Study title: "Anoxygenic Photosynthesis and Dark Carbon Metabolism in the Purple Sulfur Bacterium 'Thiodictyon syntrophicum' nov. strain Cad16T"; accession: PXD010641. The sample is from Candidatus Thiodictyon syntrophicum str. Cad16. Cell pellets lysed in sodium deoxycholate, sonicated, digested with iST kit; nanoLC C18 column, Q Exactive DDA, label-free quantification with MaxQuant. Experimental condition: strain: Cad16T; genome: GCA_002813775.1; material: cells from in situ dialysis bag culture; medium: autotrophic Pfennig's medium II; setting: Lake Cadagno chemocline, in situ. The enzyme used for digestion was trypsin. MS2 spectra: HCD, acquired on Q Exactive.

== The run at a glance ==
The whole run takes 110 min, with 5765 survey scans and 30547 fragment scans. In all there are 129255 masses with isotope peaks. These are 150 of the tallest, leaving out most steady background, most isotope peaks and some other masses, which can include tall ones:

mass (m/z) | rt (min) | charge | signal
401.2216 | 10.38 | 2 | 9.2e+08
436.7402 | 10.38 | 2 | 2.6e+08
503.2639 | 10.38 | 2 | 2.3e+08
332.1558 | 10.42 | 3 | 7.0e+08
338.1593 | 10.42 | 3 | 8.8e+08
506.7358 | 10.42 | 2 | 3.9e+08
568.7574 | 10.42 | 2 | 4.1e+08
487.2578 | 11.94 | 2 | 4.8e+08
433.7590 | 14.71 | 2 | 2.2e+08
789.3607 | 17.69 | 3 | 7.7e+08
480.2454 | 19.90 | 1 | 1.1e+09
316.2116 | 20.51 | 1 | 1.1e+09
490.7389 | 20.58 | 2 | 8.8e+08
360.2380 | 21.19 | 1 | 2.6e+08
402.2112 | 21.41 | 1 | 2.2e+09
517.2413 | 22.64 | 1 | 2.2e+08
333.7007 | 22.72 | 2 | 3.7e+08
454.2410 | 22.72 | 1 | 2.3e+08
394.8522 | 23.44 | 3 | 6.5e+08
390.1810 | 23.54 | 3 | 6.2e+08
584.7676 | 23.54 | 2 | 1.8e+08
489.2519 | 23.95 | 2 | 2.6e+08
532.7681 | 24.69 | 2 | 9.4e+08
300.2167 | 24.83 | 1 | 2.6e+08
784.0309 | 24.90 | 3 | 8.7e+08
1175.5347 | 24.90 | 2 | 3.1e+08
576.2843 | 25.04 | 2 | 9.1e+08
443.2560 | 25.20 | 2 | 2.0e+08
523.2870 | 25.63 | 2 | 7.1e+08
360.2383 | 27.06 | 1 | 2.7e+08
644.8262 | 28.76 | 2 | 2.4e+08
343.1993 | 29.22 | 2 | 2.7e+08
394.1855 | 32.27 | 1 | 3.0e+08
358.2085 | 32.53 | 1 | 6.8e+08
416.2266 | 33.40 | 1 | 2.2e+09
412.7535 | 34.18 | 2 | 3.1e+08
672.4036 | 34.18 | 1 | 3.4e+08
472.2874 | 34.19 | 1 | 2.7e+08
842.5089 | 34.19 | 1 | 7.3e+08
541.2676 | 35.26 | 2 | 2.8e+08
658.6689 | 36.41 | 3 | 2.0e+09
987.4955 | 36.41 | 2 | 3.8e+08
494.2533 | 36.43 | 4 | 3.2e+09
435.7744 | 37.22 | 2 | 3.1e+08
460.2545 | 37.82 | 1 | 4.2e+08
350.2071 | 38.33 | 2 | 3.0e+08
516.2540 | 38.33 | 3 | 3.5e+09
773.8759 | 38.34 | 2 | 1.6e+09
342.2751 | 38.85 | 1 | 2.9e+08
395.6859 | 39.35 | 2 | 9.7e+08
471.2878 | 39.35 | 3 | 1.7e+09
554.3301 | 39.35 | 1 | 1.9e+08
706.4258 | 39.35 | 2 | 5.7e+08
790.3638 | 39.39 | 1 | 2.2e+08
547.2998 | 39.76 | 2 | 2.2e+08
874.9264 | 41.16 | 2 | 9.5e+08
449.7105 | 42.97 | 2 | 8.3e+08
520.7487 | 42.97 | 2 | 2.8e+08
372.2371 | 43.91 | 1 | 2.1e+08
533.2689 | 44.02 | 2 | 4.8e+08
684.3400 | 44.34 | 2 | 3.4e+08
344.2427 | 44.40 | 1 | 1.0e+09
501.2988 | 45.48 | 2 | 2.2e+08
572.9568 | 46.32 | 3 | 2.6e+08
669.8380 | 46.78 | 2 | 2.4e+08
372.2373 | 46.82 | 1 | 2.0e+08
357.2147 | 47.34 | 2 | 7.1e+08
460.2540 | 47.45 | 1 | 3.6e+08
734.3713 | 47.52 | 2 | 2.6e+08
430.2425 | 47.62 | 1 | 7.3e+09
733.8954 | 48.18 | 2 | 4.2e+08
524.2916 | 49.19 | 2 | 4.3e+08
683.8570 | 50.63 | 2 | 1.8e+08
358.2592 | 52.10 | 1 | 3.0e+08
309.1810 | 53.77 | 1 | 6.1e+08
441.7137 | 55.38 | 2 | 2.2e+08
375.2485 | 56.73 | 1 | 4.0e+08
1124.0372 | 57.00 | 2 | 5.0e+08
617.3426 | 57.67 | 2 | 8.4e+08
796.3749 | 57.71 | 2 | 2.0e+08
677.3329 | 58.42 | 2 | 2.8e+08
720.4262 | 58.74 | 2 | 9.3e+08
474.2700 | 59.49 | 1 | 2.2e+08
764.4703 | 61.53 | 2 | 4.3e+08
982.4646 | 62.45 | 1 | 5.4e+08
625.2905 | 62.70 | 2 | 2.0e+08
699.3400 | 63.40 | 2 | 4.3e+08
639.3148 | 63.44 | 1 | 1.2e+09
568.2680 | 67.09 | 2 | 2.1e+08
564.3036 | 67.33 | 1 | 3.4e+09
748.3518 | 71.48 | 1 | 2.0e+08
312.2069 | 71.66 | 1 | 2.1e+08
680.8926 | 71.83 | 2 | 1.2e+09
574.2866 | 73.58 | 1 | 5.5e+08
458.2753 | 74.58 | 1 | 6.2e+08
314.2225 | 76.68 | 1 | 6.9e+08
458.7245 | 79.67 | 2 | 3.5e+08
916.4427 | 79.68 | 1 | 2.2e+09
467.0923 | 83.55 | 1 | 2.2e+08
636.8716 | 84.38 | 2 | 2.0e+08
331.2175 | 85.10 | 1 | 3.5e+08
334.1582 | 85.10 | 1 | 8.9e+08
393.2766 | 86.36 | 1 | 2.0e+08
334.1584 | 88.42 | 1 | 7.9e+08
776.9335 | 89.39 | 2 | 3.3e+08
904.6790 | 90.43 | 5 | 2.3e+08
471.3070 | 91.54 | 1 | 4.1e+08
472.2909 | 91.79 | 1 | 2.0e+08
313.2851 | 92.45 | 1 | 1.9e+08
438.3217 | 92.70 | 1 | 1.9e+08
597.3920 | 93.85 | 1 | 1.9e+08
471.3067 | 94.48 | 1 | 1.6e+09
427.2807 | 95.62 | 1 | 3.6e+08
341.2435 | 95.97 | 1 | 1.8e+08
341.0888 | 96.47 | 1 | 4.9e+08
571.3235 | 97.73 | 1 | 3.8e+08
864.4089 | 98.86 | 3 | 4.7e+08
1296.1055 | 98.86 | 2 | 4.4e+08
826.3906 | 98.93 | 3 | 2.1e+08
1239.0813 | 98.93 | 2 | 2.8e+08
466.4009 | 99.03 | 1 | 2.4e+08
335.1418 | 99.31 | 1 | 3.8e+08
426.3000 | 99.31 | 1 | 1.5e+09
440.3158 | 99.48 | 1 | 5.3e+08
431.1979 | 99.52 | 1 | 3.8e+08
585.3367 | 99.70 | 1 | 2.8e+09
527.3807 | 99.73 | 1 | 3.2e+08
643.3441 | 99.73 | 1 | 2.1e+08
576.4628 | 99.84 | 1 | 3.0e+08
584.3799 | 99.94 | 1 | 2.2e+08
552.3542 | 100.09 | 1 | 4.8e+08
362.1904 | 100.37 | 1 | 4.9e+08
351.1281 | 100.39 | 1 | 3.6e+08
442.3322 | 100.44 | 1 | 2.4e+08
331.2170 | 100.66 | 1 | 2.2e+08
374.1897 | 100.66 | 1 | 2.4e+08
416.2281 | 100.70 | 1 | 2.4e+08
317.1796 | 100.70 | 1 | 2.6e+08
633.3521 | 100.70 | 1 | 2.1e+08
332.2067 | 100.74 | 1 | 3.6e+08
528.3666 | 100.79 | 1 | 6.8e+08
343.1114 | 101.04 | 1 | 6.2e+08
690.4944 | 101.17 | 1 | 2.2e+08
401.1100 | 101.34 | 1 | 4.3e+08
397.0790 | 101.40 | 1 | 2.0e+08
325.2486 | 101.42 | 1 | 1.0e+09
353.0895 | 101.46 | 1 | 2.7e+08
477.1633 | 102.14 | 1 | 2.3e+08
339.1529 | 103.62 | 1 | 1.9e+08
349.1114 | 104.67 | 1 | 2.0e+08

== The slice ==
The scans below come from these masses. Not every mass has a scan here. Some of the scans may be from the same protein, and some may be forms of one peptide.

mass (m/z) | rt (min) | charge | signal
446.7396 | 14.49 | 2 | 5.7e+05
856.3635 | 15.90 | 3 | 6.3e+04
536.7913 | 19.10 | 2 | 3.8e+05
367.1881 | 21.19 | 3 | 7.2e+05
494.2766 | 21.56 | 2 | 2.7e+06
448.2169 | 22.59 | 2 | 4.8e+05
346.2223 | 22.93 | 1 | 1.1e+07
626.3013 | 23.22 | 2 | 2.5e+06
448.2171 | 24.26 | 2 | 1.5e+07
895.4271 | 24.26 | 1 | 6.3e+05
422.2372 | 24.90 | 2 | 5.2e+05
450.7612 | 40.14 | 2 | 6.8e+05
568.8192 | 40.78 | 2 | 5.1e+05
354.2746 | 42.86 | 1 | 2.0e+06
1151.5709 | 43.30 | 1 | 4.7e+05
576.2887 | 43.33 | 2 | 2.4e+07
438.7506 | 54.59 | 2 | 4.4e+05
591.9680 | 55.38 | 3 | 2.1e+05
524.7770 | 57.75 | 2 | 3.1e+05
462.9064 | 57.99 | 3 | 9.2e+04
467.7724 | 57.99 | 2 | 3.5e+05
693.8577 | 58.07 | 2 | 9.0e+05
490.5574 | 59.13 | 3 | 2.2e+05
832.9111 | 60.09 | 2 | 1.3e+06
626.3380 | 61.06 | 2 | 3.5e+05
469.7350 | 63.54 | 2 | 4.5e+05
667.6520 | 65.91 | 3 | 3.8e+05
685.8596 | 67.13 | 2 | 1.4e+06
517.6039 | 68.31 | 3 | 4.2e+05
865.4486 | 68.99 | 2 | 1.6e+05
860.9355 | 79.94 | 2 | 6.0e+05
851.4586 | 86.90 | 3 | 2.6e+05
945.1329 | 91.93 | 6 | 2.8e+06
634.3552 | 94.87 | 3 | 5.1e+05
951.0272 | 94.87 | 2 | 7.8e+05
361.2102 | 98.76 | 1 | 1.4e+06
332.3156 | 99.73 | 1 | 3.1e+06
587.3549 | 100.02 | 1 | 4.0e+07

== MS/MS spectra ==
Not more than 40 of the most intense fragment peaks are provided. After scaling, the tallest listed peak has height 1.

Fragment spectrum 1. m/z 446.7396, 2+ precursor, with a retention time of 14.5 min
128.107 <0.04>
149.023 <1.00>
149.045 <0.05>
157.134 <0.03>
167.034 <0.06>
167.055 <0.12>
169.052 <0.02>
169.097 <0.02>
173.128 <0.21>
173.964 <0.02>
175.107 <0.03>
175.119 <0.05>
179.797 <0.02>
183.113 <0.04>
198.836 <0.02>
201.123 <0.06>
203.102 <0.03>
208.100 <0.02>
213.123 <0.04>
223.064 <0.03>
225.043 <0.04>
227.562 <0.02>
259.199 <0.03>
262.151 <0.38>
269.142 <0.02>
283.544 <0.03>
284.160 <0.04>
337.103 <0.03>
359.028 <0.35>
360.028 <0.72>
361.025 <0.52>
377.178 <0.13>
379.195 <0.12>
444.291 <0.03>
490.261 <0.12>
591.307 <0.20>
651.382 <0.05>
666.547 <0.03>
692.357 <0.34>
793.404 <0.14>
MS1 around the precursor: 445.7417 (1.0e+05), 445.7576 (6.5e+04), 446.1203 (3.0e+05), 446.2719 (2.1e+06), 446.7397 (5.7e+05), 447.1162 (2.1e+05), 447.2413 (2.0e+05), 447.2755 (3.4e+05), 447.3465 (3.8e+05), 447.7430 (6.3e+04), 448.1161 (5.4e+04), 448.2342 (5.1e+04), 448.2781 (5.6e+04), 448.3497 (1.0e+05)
Possible sequences:
  VTTTIDSR (prob. 0.99)
Interpreted peaks: {"y1": 175.119, "y2": 262.151, "y3": 377.178, "y4": 490.261, "y5": 591.307, "y6": 692.357, "y7": 793.404, "b2": 201.123, "b2-H2O": 183.113, "b3-H2O": 284.160, "a2": 173.128}

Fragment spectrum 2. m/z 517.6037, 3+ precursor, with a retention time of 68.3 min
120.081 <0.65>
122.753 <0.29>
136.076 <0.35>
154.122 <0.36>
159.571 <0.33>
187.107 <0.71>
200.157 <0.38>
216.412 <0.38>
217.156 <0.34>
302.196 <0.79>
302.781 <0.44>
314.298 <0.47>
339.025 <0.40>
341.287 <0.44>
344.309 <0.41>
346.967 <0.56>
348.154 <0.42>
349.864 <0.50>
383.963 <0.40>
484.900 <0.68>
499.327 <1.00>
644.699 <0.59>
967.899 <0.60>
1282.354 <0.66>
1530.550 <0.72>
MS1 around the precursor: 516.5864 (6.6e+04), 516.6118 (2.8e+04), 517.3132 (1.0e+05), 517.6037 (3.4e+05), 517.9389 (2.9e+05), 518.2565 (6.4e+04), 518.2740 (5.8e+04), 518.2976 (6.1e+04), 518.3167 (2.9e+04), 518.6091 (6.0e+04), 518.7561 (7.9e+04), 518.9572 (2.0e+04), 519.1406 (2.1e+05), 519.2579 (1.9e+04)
Possible sequences: unidentified

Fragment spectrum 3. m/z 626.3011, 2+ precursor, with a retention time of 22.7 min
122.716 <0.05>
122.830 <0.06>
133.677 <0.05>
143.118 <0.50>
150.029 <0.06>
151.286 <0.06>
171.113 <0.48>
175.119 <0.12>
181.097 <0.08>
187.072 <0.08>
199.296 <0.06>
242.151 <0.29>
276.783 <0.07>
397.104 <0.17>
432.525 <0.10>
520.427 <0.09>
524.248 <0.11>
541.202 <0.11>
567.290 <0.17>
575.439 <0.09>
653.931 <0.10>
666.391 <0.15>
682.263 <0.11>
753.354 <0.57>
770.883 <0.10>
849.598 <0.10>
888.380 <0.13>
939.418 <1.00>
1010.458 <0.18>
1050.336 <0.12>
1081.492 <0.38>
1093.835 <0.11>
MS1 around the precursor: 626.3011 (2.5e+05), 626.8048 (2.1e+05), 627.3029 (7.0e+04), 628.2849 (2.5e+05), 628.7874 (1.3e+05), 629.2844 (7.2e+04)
Possible sequences:
  GIAAGEGEQTYR (prob. 0.99)
Interpreted peaks: {"y1": 175.119, "y4": 567.290, "y6": 753.354, "y8": 939.418, "y9": 1010.458, "y10": 1081.492, "b2": 171.113, "b3": 242.151, "a2": 143.118, "int(GE)": 187.072}

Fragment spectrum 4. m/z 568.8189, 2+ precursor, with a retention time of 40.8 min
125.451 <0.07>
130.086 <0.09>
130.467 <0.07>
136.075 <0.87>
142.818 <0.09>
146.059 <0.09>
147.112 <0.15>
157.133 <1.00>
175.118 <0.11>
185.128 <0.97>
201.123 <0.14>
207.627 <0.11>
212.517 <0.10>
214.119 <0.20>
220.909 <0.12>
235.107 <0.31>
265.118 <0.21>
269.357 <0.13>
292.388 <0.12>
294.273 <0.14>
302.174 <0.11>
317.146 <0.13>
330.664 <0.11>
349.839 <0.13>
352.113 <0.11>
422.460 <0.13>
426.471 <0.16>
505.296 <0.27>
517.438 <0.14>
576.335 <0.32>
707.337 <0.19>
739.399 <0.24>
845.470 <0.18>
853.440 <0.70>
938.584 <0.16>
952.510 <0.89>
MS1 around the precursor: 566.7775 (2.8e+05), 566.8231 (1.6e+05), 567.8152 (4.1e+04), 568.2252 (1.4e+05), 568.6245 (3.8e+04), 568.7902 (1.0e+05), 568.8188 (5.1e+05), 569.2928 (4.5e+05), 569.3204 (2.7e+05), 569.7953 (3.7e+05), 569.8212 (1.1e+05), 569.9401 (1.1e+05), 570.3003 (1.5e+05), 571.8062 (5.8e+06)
Possible sequences:
  AIVNYASTGIK (prob. 0.99)
Interpreted peaks: {"y1": 147.112, "y5": 505.296, "y6": 576.335, "y7": 739.399, "y8": 853.440, "y9": 952.510, "b2": 185.128, "y1-NH3": 130.086, "a2": 157.133, "int(VN)": 214.119, "int(YA)": 235.107, "int(ASTG)": 317.146, "Y immonium": 136.075}

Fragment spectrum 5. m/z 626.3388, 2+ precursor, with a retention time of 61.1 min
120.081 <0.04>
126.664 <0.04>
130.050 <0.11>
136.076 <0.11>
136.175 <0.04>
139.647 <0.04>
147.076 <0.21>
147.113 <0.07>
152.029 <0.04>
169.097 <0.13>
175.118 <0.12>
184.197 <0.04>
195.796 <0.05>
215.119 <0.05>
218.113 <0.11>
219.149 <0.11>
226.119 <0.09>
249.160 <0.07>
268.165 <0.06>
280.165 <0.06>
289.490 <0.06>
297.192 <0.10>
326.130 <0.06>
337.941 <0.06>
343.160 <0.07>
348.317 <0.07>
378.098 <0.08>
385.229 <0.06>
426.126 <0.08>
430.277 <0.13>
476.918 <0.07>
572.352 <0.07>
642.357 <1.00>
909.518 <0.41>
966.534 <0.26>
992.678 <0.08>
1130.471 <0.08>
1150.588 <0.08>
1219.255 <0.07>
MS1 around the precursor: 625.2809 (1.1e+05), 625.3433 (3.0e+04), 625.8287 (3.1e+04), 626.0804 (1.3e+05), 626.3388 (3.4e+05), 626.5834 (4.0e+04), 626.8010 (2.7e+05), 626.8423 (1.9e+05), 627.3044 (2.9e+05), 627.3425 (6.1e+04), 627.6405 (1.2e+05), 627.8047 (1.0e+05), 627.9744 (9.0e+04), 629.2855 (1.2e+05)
Possible sequences:
  DGIGPAVPDAALR (prob. 0.90)
Interpreted peaks: {"y1": 175.118, "y4": 430.277, "y6": 642.357, "y9": 909.518, "y10": 966.534, "b4": 343.160, "int(PA)": 169.097, "int(GPA)": 226.119, "int(IGP)": 268.165}

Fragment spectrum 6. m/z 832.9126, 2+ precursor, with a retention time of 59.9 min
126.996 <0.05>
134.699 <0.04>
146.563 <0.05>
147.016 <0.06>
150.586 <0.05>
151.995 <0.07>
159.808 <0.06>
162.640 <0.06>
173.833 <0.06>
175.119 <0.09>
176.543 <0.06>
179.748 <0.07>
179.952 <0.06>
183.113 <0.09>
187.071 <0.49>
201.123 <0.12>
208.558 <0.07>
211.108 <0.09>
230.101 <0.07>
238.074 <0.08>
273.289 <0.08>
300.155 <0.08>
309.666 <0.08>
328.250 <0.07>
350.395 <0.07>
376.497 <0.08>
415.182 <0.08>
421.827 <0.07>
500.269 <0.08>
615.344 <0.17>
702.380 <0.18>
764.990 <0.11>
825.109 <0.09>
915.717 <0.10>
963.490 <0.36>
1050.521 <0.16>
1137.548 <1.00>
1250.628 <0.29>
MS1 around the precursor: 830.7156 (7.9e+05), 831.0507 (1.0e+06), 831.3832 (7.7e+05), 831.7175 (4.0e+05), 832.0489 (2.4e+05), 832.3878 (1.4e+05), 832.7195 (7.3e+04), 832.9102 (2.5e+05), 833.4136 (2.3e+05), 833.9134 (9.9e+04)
Possible sequences:
  EVGEISSGGFSPTLER (prob. 0.90)
Interpreted peaks: {"y1": 175.119, "y5": 615.344, "y6": 702.380, "y9": 963.490, "y10": 1050.521, "y11": 1137.548, "y12": 1250.628, "b4": 415.182, "b2-H2O": 211.108, "a2": 201.123, "int(GE)": 187.071, "int(GEI)": 300.155}

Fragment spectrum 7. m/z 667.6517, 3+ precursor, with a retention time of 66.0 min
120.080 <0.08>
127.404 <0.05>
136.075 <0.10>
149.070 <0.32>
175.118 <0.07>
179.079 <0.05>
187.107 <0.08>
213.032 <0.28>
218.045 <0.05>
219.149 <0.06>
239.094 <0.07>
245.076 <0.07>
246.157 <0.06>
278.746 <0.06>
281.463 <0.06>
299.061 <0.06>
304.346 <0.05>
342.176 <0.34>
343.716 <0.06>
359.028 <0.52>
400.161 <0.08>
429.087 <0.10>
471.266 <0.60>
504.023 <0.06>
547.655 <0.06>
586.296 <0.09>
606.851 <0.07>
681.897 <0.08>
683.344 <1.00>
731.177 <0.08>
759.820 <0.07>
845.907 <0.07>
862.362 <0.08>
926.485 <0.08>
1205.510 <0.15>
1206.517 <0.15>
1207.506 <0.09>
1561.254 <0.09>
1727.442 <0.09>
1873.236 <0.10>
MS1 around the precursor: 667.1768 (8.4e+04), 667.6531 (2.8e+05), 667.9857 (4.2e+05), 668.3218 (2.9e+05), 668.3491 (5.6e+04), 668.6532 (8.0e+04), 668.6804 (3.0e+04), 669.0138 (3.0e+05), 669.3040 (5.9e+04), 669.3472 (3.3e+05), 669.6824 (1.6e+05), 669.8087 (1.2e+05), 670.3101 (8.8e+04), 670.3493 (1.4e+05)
Possible sequences:
  FHDYLGEVDELPDGPAAR (prob. 0.90)
Interpreted peaks: {"y1": 175.118, "y2": 246.157, "y5": 471.266, "y6": 586.296, "y7": 683.344, "y7++": 342.176, "b3": 400.161, "b7": 862.362, "b10": 1205.510, "int(DE)": 245.076, "F immonium": 120.080, "Y immonium": 136.075, "b10 13C": 1206.517}

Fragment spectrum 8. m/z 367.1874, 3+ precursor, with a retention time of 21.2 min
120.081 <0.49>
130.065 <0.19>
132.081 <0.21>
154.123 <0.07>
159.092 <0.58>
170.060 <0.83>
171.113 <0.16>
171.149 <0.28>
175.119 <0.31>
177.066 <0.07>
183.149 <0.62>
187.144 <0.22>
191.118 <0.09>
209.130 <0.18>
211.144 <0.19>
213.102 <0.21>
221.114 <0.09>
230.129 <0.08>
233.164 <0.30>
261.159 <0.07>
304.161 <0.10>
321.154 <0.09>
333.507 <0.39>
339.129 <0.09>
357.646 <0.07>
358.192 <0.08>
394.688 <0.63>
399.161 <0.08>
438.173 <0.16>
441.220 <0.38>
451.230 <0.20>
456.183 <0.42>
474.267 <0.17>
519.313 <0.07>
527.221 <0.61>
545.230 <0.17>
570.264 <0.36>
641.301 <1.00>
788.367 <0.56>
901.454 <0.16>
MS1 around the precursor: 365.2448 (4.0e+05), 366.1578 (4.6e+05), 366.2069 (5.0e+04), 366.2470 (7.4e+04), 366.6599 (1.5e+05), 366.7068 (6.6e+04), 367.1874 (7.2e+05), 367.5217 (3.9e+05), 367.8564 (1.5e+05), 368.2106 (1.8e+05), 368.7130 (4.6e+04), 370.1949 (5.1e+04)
Possible sequences:
  TPLFAEHER (prob. 0.90)
Interpreted peaks: {"y1": 175.119, "y2": 304.161, "y3": 441.220, "y3++": 221.114, "y4": 570.264, "y5": 641.301, "y5++": 321.154, "y6": 788.367, "y6++": 394.688, "y7": 901.454, "y7++": 451.230, "y8+++": 333.507, "a2": 171.113, "int(PL-CO)": 183.149, "int(PL)": 211.144, "int(LF-CO)": 233.164, "int(LF)": 261.159, "F immonium": 120.081}

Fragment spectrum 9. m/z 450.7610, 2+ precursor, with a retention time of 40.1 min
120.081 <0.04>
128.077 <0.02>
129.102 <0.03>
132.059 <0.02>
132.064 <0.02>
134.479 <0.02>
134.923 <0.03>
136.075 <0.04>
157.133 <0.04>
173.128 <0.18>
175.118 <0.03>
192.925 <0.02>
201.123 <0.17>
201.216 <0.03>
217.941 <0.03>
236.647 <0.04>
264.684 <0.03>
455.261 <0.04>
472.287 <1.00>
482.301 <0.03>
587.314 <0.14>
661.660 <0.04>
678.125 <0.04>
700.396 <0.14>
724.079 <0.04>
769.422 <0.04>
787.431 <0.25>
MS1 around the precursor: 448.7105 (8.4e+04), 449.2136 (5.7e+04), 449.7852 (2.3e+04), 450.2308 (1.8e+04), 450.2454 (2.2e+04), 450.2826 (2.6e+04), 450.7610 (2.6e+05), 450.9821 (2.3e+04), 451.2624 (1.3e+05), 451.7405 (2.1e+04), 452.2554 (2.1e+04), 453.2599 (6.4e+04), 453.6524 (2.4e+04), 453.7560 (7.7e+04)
Possible sequences:
  ISIDPVTR (prob. 0.99)
Interpreted peaks: {"y1": 175.118, "y4": 472.287, "y4++": 236.647, "y5": 587.314, "y6": 700.396, "y7": 787.431, "b2": 201.123, "y4-NH3": 455.261, "y7-H2O": 769.422, "a2": 173.128}

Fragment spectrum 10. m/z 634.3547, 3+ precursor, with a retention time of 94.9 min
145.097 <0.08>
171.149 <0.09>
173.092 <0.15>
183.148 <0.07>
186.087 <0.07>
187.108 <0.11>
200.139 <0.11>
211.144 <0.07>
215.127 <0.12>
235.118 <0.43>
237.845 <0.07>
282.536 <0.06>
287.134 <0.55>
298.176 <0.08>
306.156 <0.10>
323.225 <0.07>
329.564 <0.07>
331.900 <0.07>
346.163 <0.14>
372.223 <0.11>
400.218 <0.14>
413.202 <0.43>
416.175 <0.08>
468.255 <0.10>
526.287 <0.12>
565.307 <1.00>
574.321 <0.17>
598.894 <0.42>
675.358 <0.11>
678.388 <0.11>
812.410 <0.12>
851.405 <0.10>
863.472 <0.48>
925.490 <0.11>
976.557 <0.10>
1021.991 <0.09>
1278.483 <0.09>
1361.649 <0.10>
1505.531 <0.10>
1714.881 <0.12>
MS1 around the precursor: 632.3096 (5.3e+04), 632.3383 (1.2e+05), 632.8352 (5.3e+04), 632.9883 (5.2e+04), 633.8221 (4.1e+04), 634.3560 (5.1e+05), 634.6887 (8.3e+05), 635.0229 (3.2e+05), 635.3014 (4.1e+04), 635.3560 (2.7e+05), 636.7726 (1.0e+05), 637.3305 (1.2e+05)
Possible sequences:
  TANIPLSDLLGQIPHAAGL (prob. 0.99)
Interpreted peaks: {"y5": 468.255, "y6": 565.307, "y7": 678.388, "y9": 863.472, "y10": 976.557, "b2": 173.092, "b3": 287.134, "b4": 400.218, "b8": 812.410, "b9": 925.490, "a2": 145.097, "a4": 372.223, "int(IP-CO)": 183.148, "int(AN)": 186.087, "int(IP)": 211.144, "int(PH)": 235.118, "int(PLS)": 298.176, "int(PHA)": 306.156, "int(PLSD)": 413.202, "int(PLSDL)": 526.287}

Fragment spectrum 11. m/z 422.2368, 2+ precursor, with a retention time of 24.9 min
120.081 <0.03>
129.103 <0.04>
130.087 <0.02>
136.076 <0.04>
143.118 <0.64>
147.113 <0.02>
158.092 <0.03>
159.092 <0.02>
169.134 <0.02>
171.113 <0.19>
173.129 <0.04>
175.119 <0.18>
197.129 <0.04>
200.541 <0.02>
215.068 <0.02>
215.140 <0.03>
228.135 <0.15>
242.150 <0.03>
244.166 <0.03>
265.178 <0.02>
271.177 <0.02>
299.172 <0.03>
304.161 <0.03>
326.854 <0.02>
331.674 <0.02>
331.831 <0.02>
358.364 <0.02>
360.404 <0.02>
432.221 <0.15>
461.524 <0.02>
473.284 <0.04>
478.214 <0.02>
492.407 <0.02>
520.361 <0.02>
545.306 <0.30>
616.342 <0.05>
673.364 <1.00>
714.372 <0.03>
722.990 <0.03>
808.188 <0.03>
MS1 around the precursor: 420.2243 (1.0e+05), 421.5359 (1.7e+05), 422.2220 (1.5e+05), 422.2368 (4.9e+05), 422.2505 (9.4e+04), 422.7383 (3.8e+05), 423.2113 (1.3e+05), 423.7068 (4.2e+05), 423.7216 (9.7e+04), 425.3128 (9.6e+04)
Possible sequences:
  GLGALQER (prob. 0.99)
Interpreted peaks: {"y1": 175.119, "y2": 304.161, "y3": 432.221, "y4": 545.306, "y5": 616.342, "y6": 673.364, "b2": 171.113, "b3": 228.135, "b4": 299.172, "y1-NH3": 158.092, "a2": 143.118, "a4": 271.177, "int(LQ)": 242.150}

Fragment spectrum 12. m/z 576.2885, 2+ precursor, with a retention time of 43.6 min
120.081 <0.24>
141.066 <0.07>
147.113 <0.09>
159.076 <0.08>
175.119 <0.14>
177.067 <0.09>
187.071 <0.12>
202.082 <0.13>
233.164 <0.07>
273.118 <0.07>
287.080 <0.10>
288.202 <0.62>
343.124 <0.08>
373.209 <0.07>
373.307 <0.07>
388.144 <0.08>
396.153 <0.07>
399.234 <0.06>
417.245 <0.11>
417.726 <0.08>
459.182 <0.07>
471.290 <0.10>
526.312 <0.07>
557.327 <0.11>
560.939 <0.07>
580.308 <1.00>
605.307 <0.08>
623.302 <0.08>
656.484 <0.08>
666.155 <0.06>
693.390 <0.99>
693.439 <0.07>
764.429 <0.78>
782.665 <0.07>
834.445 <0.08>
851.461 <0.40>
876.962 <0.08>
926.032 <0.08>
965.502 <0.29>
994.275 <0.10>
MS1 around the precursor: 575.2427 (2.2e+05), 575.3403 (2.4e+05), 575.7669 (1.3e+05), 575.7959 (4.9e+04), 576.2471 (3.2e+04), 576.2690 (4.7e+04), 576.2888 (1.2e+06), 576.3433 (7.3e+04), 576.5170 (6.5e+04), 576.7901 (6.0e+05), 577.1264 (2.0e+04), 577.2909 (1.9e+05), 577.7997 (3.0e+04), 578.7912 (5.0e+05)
Possible sequences:
  ADNSALYEIR (prob. 0.99)
Interpreted peaks: {"y1": 175.119, "y2": 288.202, "y3": 417.245, "y4": 580.308, "y5": 693.390, "y6": 764.429, "y7": 851.461, "y8": 965.502, "b2": 187.071, "b4": 388.144, "b5": 459.182, "y3-H2O": 399.234, "a2": 159.076, "a3": 273.118, "int(NS)": 202.082}

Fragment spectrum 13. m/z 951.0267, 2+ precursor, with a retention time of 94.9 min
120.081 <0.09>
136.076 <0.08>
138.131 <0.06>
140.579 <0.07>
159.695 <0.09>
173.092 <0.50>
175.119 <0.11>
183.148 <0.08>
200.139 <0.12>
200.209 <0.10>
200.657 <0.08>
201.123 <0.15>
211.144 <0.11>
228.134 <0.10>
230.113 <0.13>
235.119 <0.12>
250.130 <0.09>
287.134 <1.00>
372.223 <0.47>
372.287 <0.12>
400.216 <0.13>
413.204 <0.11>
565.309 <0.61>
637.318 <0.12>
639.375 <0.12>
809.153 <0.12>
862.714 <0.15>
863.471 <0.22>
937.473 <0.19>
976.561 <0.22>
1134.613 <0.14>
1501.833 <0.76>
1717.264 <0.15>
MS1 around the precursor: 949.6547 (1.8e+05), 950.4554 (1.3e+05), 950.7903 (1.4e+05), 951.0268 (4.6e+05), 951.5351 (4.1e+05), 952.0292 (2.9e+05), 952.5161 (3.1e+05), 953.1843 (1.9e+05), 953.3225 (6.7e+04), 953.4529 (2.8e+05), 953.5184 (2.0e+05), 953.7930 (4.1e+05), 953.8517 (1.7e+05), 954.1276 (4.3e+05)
The same neutral mass as scan 10, in a different charge state and at about the same time. The peaks in common include scan 10's b2, b3, b4, y6, y9 and y10.
Possible sequences:
  TANIPLSDLLGQIPHAAGL (prob. 0.90)
Interpreted peaks: {"y6": 565.309, "y9": 863.471, "y10": 976.561, "y15": 1501.833, "b2": 173.092, "b3": 287.134, "b4": 400.216, "a4": 372.223, "int(IP-CO)": 183.148, "int(NI-CO)": 200.139, "int(LS)": 201.123, "int(IP)": 211.144, "int(NI)": 228.134, "int(PH)": 235.119, "int(PLSD)": 413.204}

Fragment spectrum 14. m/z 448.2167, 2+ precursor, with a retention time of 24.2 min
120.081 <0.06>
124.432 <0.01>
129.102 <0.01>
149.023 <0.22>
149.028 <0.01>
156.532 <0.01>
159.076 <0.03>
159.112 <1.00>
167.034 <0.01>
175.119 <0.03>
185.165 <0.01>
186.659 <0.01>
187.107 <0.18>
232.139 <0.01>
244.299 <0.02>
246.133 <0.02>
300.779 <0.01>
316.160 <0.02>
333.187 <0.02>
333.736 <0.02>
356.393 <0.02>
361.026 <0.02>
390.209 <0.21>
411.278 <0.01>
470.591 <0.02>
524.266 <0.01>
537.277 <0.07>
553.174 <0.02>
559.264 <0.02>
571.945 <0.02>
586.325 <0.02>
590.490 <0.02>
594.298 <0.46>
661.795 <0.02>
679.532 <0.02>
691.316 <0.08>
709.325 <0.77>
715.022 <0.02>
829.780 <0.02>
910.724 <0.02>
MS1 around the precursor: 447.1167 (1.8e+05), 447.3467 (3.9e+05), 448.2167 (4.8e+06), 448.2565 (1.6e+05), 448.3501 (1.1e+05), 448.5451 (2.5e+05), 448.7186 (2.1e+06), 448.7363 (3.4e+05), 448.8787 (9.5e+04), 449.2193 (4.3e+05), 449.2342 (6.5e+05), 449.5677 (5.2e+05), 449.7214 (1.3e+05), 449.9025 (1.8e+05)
Possible sequences:
  SVDGFGTGR (prob. 0.99)
Interpreted peaks: {"y1": 175.119, "y2": 232.139, "y3": 333.187, "y4": 390.209, "y5": 537.277, "y6": 594.298, "y7": 709.325, "b2": 187.107, "y3-NH3": 316.160, "y7-H2O": 691.316, "a2": 159.112, "int(GT)": 159.076, "F immonium": 120.081}

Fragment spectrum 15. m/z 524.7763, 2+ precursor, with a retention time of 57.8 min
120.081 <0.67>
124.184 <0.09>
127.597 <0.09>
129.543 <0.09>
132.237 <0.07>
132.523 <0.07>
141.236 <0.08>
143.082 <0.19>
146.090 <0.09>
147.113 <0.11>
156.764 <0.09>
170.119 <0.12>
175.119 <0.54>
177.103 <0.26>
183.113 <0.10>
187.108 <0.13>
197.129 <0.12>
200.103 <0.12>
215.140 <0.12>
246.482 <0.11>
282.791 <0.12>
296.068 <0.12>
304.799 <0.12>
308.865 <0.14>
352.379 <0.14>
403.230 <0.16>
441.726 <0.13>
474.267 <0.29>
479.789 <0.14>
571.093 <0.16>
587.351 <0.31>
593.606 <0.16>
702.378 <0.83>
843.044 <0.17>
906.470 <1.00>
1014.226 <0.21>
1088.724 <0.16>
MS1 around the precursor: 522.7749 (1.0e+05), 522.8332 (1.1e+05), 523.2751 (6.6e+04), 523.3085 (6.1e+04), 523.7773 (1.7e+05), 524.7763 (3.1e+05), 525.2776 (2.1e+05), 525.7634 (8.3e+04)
Possible sequences:
  AAGFDLAIDR (prob. 0.99)
Interpreted peaks: {"y1": 175.119, "y3": 403.230, "y4": 474.267, "y5": 587.351, "y6": 702.378, "y8": 906.470, "b2": 143.082, "b3": 200.103, "F immonium": 120.081}

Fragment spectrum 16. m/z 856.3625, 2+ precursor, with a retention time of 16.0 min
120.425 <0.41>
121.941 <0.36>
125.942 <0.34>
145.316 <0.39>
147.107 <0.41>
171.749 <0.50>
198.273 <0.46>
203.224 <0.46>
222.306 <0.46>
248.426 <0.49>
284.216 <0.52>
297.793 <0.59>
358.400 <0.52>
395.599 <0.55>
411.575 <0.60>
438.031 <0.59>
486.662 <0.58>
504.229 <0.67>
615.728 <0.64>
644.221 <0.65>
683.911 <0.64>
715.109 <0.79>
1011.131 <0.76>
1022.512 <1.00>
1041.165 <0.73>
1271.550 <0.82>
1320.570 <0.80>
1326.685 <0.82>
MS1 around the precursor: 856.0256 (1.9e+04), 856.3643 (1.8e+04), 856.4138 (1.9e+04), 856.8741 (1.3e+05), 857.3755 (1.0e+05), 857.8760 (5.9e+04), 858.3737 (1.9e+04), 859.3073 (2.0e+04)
Possible sequences: no confident match

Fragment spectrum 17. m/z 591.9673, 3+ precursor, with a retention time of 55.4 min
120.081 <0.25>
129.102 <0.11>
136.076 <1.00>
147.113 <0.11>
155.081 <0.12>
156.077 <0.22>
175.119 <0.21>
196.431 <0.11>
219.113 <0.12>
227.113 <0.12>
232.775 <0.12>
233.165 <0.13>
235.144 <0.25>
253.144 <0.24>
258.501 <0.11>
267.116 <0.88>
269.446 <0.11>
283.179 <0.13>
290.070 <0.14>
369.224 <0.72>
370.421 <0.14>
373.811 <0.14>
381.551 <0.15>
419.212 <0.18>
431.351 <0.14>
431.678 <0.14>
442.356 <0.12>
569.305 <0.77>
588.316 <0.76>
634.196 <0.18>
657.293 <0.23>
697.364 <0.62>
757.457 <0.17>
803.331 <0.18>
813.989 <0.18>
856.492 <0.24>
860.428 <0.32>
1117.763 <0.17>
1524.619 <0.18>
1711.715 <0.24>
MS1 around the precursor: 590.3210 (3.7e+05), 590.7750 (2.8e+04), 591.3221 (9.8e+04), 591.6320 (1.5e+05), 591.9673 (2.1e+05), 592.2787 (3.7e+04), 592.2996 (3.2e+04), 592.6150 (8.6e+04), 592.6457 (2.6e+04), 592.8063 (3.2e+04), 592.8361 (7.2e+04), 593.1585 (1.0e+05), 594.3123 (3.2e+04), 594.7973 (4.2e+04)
Possible sequences:
  IENASGDLIYQAEPPR via the M+1 peak (prob. 0.90)
Interpreted peaks: {"y1": 175.119, "y3": 369.224, "y5": 569.305, "y6": 697.364, "y7": 860.428, "Y immonium": 136.076}

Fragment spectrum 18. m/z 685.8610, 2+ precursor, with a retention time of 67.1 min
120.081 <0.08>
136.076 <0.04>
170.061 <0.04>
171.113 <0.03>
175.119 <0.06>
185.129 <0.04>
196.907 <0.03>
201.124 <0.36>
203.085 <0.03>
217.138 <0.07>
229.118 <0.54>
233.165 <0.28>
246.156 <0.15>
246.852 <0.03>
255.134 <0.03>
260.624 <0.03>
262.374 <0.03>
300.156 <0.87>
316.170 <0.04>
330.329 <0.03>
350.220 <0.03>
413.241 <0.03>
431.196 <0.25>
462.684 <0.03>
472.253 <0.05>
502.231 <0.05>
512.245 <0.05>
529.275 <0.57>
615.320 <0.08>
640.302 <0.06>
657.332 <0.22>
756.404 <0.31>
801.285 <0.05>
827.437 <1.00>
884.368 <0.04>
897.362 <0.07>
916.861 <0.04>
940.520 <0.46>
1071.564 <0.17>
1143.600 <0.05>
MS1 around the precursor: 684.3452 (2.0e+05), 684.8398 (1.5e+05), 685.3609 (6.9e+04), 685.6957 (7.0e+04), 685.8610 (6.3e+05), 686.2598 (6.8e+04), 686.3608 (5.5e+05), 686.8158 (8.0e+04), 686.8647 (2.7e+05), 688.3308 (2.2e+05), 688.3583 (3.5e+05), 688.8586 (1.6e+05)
Possible sequences:
  DLAMIAVQGPEAR (prob. 0.99)
Interpreted peaks: {"y1": 175.119, "y2": 246.156, "y4": 472.253, "y5": 529.275, "y6": 657.332, "y7": 756.404, "y8": 827.437, "y9": 940.520, "y10": 1071.564, "b2": 229.118, "b3": 300.156, "b4": 431.196, "b6": 615.320, "y5-NH3": 512.245, "y6-NH3": 640.302, "a2": 201.124, "int(AV)": 171.113, "int(LA)": 185.129, "int(AM)": 203.085, "int(LAM)": 316.170}

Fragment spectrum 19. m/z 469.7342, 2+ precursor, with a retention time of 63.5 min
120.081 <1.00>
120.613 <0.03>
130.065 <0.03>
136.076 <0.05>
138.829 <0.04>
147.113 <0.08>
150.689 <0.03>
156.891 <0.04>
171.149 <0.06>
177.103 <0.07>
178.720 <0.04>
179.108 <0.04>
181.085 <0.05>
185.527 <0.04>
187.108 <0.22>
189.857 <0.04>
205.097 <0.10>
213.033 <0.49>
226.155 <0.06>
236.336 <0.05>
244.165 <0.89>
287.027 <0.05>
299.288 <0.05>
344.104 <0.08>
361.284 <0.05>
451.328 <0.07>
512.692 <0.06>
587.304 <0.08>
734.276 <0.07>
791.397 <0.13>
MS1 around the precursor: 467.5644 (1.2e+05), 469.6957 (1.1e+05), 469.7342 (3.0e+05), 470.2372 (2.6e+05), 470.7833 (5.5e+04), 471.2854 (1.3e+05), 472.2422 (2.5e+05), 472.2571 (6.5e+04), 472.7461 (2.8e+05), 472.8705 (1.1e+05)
Possible sequences:
  FGFDLDPK (prob. 0.99)
Interpreted peaks: {"y1": 147.113, "y2": 244.165, "y5": 587.304, "y7": 791.397, "b2": 205.097, "y2-H2O": 226.155, "a2": 177.103, "F immonium": 120.081}

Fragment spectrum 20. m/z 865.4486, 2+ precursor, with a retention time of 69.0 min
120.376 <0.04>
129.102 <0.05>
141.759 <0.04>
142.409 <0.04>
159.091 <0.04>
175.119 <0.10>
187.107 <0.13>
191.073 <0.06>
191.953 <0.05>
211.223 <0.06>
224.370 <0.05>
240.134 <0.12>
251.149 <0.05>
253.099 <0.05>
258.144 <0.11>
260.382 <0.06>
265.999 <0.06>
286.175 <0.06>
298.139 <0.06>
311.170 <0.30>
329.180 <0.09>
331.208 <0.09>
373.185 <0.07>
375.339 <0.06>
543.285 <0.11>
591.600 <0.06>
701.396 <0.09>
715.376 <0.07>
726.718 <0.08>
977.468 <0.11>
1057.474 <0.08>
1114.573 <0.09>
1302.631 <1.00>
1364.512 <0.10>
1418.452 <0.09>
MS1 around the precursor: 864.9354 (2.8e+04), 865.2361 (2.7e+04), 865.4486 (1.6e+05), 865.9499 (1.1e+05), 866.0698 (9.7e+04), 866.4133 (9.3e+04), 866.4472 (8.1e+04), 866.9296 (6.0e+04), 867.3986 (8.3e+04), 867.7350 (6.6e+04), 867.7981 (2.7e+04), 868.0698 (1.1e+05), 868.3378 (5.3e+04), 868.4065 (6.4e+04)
Possible sequences:
  VSVAAPEVDFTAPDGVR (prob. 0.90)
Interpreted peaks: {"y1": 175.119, "y3": 331.208, "y5": 543.285, "y7": 715.376, "y9": 977.468, "y12": 1302.631, "b2": 187.107, "b3": 286.175, "int(AAP)": 240.134, "int(SVA)": 258.144, "int(APE)": 298.139, "int(SVAA)": 329.180}

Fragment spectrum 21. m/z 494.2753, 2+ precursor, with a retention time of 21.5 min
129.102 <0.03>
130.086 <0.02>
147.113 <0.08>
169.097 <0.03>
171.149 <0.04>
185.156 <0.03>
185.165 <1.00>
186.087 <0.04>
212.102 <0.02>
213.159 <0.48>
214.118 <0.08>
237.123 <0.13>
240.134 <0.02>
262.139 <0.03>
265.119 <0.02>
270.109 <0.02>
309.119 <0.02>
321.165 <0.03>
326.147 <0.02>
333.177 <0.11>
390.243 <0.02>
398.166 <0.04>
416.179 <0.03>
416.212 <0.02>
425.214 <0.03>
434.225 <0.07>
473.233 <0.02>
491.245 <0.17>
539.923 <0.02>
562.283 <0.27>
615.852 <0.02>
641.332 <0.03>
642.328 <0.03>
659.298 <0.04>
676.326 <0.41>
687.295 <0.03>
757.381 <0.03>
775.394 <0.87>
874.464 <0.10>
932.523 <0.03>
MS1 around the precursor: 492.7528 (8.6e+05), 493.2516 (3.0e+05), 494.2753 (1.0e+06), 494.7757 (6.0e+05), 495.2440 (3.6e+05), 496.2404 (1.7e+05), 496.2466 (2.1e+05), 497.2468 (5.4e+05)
Possible sequences:
  LVVNAGTADK (prob. 0.99)
Interpreted peaks: {"y1": 147.113, "y2": 262.139, "y3": 333.177, "y4": 434.225, "y5": 491.245, "y6": 562.283, "y7": 676.326, "y8": 775.394, "y9": 874.464, "b2": 213.159, "y1-H2O": 129.102, "y1-NH3": 130.086, "y4-H2O": 416.212, "y5-H2O": 473.233, "y5-H2O++": 237.123, "y7-NH3": 659.298, "y8-H2O": 757.381, "a2": 185.165, "int(NA)": 186.087, "int(VN)": 214.118}

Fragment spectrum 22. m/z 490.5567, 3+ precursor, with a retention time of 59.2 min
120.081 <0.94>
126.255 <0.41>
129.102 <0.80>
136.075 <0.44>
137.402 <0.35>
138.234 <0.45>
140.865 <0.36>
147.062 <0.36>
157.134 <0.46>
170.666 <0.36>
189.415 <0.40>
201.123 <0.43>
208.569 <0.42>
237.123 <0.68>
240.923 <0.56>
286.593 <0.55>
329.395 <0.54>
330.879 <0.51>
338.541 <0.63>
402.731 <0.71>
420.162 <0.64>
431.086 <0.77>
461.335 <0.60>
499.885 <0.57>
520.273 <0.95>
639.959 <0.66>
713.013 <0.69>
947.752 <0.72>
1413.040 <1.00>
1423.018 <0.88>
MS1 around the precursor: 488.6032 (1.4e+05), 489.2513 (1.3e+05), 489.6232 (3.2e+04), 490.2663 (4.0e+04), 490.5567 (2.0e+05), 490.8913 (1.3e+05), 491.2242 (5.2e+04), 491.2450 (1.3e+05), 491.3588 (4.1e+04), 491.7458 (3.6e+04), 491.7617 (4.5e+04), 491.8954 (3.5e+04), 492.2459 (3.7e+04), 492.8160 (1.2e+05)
Possible sequences: none found

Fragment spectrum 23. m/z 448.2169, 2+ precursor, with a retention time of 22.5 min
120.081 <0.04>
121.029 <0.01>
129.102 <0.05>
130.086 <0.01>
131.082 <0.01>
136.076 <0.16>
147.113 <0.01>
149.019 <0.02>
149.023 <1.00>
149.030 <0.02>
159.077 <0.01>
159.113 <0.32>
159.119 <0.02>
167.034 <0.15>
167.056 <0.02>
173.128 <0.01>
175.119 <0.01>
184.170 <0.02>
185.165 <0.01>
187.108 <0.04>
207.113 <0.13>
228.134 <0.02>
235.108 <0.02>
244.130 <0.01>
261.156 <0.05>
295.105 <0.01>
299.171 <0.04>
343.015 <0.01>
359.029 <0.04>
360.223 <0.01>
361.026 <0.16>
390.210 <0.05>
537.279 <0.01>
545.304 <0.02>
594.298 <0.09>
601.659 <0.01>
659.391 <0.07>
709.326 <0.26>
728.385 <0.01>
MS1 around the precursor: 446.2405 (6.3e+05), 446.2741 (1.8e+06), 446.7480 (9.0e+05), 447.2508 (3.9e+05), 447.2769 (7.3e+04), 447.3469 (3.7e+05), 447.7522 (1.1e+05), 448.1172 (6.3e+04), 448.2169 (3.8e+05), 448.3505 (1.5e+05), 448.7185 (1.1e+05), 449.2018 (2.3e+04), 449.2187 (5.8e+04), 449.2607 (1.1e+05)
Same precursor as scan 14, but 2 min earlier. The peaks in common include that scan's b2, y1, y4, y5, y6 and y7.
Possible sequences:
  SVDGFGTGR (prob. 0.99)
Interpreted peaks: {"y1": 175.119, "y4": 390.210, "y5": 537.279, "y6": 594.298, "y7": 709.326, "b2": 187.108, "a2": 159.113, "F immonium": 120.081}

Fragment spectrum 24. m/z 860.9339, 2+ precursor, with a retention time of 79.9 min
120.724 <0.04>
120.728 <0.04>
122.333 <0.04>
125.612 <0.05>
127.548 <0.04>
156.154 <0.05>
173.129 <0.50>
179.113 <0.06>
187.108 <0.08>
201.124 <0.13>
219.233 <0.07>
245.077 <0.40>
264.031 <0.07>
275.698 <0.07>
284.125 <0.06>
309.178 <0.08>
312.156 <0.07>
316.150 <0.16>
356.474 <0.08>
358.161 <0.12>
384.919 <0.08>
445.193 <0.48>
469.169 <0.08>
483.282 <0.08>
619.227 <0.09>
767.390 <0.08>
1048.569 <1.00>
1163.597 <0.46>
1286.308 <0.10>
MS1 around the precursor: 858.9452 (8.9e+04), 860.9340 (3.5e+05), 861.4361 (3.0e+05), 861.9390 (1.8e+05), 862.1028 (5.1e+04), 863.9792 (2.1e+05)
Possible sequences:
  SLDEIDPALLETYNK (prob. 0.90)
Interpreted peaks: {"y6": 767.390, "y9": 1048.569, "y10": 1163.597, "b2": 201.124, "b3": 316.150, "b4": 445.193, "a2": 173.129, "int(DE)": 245.077, "int(DPA)": 284.125, "int(LDE)": 358.161}

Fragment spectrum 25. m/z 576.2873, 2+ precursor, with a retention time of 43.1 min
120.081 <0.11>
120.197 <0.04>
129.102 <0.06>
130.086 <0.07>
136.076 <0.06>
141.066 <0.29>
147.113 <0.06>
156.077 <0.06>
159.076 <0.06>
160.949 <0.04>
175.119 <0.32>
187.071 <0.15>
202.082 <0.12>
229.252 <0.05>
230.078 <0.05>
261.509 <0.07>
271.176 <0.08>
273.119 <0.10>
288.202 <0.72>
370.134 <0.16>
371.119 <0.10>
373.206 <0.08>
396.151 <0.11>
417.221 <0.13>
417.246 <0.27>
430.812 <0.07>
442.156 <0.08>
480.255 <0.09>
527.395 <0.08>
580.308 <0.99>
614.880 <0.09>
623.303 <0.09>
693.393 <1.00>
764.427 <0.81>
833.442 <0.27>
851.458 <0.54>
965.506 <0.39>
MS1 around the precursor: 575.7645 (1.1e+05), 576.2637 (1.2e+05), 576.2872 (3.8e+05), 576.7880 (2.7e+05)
Same precursor as scan 12. Shared peaks include scan 12's y1, y2, y3, y4, y5, y6, y7 and y8.
Possible sequences:
  ADNSALYEIR (prob. 0.99)
Interpreted peaks: {"y1": 175.119, "y2": 288.202, "y3": 417.246, "y4": 580.308, "y5": 693.393, "y6": 764.427, "y7": 851.458, "y8": 965.506, "b2": 187.071, "y2-NH3": 271.176, "y7-H2O": 833.442, "b4-H2O": 370.134, "b4-NH3": 371.119, "b5-NH3": 442.156, "a2": 159.076, "a3": 273.119, "int(NS)": 202.082, "int(DN)": 230.078, "Y immonium": 136.076}

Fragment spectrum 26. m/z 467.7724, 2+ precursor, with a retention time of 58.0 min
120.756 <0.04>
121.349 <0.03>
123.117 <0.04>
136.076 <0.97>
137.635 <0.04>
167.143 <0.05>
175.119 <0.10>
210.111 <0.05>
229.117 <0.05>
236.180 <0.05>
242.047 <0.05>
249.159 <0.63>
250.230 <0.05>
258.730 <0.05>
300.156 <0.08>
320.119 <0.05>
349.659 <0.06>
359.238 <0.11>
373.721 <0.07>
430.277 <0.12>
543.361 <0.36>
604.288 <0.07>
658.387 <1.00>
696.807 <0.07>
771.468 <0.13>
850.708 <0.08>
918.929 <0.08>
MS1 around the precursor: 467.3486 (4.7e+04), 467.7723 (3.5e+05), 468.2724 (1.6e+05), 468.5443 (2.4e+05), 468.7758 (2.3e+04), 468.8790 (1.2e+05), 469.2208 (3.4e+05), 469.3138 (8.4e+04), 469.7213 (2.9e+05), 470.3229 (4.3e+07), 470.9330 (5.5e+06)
Possible sequences:
  YLDLALAR (prob. 0.99)
Interpreted peaks: {"y1": 175.119, "y3": 359.238, "y4": 430.277, "y5": 543.361, "y6": 658.387, "y7": 771.468, "a2": 249.159, "int(LD)": 229.117, "int(DLA)": 300.156, "Y immonium": 136.076}

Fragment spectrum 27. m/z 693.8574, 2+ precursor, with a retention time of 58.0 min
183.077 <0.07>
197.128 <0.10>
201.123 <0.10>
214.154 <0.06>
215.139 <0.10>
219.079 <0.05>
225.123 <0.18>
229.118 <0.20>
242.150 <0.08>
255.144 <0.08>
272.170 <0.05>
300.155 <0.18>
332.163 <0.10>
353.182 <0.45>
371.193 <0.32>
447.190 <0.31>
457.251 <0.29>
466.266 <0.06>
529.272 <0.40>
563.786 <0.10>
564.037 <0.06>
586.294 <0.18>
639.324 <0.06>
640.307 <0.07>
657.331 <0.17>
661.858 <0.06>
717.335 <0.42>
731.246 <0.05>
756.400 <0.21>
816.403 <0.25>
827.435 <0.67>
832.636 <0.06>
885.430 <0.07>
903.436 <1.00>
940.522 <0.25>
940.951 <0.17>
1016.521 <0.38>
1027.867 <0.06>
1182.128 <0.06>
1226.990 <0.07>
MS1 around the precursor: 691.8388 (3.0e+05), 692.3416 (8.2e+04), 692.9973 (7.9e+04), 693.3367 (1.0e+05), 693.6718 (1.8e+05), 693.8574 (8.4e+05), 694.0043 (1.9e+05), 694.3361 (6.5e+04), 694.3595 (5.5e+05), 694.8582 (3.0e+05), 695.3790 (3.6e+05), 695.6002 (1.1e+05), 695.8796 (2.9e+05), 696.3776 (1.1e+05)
Against scan 18, the neutral mass is about 15.99 Da heavier. Shared peaks include that scan's b2, b3, y5, y6, y7, y8 and y9. Moved by the same mass: scan 18's b4 to 447.190.
Possible sequences:
  DLAM[Oxidation]IAVQGPEAR (prob. 0.99)
Interpreted peaks: {"y5": 529.272, "y6": 657.331, "y7": 756.400, "y8": 827.435, "y9": 940.522, "b2": 229.118, "b3": 300.155, "b4": 447.190, "y6-H2O": 639.324, "y6-NH3": 640.307, "a2": 201.123, "p-CH4SO++": 661.858, "int(LAM[Oxidation])": 332.163}
Probably co-isolated: ELQISVMEGGAPR, 2+, precursor 693.86. Ions: y2 272.170, b3 371.193, y5 457.251, y6 586.294, y7 717.335, y8 816.403, y9 903.436, y10 1016.521

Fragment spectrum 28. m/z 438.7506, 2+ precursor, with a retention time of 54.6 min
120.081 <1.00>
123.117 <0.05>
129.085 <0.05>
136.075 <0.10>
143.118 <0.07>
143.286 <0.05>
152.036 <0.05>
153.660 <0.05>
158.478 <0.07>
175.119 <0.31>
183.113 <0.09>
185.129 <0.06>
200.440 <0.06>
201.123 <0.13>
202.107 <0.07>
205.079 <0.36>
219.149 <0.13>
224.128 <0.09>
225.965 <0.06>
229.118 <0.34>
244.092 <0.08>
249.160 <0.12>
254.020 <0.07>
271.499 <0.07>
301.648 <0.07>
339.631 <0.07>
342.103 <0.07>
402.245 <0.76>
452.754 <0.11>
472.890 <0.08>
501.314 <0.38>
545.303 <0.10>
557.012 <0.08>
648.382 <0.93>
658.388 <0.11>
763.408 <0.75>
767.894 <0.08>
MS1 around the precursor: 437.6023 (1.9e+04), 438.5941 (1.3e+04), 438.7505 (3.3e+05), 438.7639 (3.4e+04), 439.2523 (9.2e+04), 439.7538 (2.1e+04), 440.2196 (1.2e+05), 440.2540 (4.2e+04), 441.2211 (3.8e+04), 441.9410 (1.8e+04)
Possible sequences:
  IDFVGGIR (prob. 0.99)
Interpreted peaks: {"y1": 175.119, "y4": 402.245, "y5": 501.314, "y6": 648.382, "y7": 763.408, "b2": 229.118, "a2": 201.123, "F immonium": 120.081}

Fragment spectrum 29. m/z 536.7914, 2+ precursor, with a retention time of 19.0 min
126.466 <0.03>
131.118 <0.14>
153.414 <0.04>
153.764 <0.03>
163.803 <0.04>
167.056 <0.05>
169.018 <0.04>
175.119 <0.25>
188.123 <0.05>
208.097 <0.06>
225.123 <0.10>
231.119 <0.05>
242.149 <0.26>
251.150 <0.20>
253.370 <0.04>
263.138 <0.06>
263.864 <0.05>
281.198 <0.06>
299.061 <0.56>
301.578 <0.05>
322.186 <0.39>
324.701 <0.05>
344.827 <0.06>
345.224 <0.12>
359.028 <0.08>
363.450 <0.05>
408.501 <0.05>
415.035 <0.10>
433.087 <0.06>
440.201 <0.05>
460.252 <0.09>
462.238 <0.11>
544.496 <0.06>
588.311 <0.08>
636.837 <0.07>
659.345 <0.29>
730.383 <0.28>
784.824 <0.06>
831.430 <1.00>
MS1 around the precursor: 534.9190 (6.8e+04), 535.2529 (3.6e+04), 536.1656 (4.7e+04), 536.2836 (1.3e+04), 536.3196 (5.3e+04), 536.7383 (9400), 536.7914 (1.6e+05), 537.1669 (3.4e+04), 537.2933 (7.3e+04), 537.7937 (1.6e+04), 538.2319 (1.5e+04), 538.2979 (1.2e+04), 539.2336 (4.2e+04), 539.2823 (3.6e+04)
Possible sequences:
  LQTAAQDAVR (prob. 0.99)
Interpreted peaks: {"y1": 175.119, "y3": 345.224, "y4": 460.252, "y5": 588.311, "y6": 659.345, "y7": 730.383, "y8": 831.430, "b2": 242.149, "b2-NH3": 225.123}

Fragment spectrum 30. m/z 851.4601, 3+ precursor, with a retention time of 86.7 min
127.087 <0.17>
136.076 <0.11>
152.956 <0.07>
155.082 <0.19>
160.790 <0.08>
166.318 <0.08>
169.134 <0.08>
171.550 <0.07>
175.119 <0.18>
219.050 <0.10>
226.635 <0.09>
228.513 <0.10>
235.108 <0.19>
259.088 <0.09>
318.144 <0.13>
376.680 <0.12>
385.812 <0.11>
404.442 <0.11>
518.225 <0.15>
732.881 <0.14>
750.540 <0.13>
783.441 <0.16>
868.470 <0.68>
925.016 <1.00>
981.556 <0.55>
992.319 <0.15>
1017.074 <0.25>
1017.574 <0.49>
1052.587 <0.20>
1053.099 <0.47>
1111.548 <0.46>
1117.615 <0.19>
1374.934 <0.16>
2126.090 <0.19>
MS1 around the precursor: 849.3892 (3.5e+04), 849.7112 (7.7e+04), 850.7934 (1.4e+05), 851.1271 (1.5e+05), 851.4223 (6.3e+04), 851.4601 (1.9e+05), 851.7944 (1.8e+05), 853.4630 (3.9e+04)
Possible sequences:
  GPYEAALIGNPVLDEERPLEVLR via the M+2 peak (prob. 0.90)
Interpreted peaks: {"y1": 175.119, "y15++": 868.470, "y16++": 925.016, "y17++": 981.556, "y18++": 1017.074, "y19++": 1052.587, "b2": 155.082, "b3": 318.144, "b5": 518.225, "a2": 127.087, "Y immonium": 136.076, "y18++ 13C": 1017.574}

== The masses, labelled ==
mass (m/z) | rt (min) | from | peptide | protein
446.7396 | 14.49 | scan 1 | VTTTIDSR | Penicillin-binding protein 1A (A0A2K8UGU8)
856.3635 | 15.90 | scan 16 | unknown | -
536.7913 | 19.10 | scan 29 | LQTAAQDAVR | Penicillin-binding protein 1A (A0A2K8UGU8)
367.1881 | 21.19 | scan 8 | TPLFAEHER | gcvT
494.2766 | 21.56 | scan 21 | LVVNAGTADK | gcvT
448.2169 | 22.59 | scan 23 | SVDGFGTGR | Uncharacterized protein (A0A2K8UEQ0)
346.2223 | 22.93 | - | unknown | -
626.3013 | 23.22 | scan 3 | GIAAGEGEQTYR | Fe-S cluster assembly protein SufB (A0A2K8UGH0)
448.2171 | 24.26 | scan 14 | SVDGFGTGR | Uncharacterized protein (A0A2K8UEQ0)
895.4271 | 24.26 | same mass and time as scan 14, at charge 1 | SVDGFGTGR | Uncharacterized protein (A0A2K8UEQ0)
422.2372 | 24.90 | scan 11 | GLGALQER | DUF1015 domain-containing protein (A0A2K8U6C7)
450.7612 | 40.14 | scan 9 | ISIDPVTR | hydrogenase (acceptor) (A0A2K8UB32)
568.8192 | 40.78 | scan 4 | AIVNYASTGIK | Penicillin-binding protein 1A (A0A2K8UGU8)
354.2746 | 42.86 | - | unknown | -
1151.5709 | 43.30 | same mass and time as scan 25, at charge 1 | ADNSALYEIR | Uncharacterized protein (A0A2K8UEQ0)
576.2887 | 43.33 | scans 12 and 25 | ADNSALYEIR | Uncharacterized protein (A0A2K8UEQ0)
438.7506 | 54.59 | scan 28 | IDFVGGIR | DUF1015 domain-containing protein (A0A2K8U6C7)
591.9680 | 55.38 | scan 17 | IENASGDLIYQAEPPR via the M+1 peak | Penicillin-binding protein 1A (A0A2K8UGU8)
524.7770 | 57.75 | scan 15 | AAGFDLAIDR | gcvT
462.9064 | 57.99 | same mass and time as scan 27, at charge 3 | DLAM[Oxidation]IAVQGPEAR | gcvT
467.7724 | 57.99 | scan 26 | YLDLALAR | hydrogenase (acceptor) (A0A2K8UB32)
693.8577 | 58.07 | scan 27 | DLAM[Oxidation]IAVQGPEAR | gcvT
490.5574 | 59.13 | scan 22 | unknown | -
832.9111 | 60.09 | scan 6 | EVGEISSGGFSPTLER | gcvT
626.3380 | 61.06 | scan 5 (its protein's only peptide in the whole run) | DGIGPAVPDAALR | Metallophosphoesterase (A0A2K8UEP3) (rests on one peptide)
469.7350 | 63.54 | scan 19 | FGFDLDPK | Penicillin-binding protein 1A (A0A2K8UGU8)
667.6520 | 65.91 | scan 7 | FHDYLGEVDELPDGPAAR | nifW
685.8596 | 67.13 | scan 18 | DLAMIAVQGPEAR | gcvT
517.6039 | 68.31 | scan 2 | unknown | -
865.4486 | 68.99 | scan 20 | VSVAAPEVDFTAPDGVR | DUF1015 domain-containing protein (A0A2K8U6C7)
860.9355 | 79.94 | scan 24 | SLDEIDPALLETYNK | Fe-S cluster assembly protein SufB (A0A2K8UGH0)
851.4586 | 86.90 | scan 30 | GPYEAALIGNPVLDEERPLEVLR via the M+2 peak | hydrogenase (acceptor) (A0A2K8UB32)
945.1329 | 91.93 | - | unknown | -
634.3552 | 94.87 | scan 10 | TANIPLSDLLGQIPHAAGL | nifW
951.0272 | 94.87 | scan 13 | TANIPLSDLLGQIPHAAGL | nifW
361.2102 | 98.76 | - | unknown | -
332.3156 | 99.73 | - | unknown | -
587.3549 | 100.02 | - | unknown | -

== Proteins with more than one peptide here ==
- Scans 1, 4, 17, 19 and 29: 5 peptides of Penicillin-binding protein 1A (THSYN_12995, A0A2K8UGU8, Candidatus Thiodictyon). These scans cover residues 98-108, 281-298, 535-542 and 582-597 of its 808 residues.
- Scans 3 and 24: 2 peptides of Fe-S cluster assembly protein SufB (THSYN_06850, A0A2K8UGH0, Candidatus Thiodictyon). These scans cover residues 96-110 and 361-372 of its 480 residues.
- Scans 6, 8, 15, 18, 21 and 27: 5 peptides of Aminomethyltransferase (gcvT, A0A2K8UCY2, Candidatus Thiodictyon). These scans cover residues 5-13, 111-120, 129-138, 141-153 and 305-320 of its 363 residues.
- Scans 7, 10 and 13: 2 peptides of Nitrogenase-stabilizing/protective protein NifW (nifW, A0A2K8U6Z1, Candidatus Thiodictyon). These scans cover residues 43-60 and 96-114 of its 114 residues.
- Scans 9, 26 and 30: 3 peptides of hydrogenase (acceptor) (THSYN_18835, A0A2K8UB32, Candidatus Thiodictyon). These scans cover residues 22-29, 414-421 and 532-554 of its 583 residues.
- Scans 11, 20 and 28: 3 peptides of DUF1015 domain-containing protein (THSYN_09250, A0A2K8U6C7, Candidatus Thiodictyon). These scans cover residues 164-180 and 347-362 of its 413 residues.
- Scans 12, 14, 23 and 25: 2 peptides of Uncharacterized protein (THSYN_26020, A0A2K8UEQ0, Candidatus Thiodictyon). These scans cover residues 62-71 and 74-82 of its 111 residues.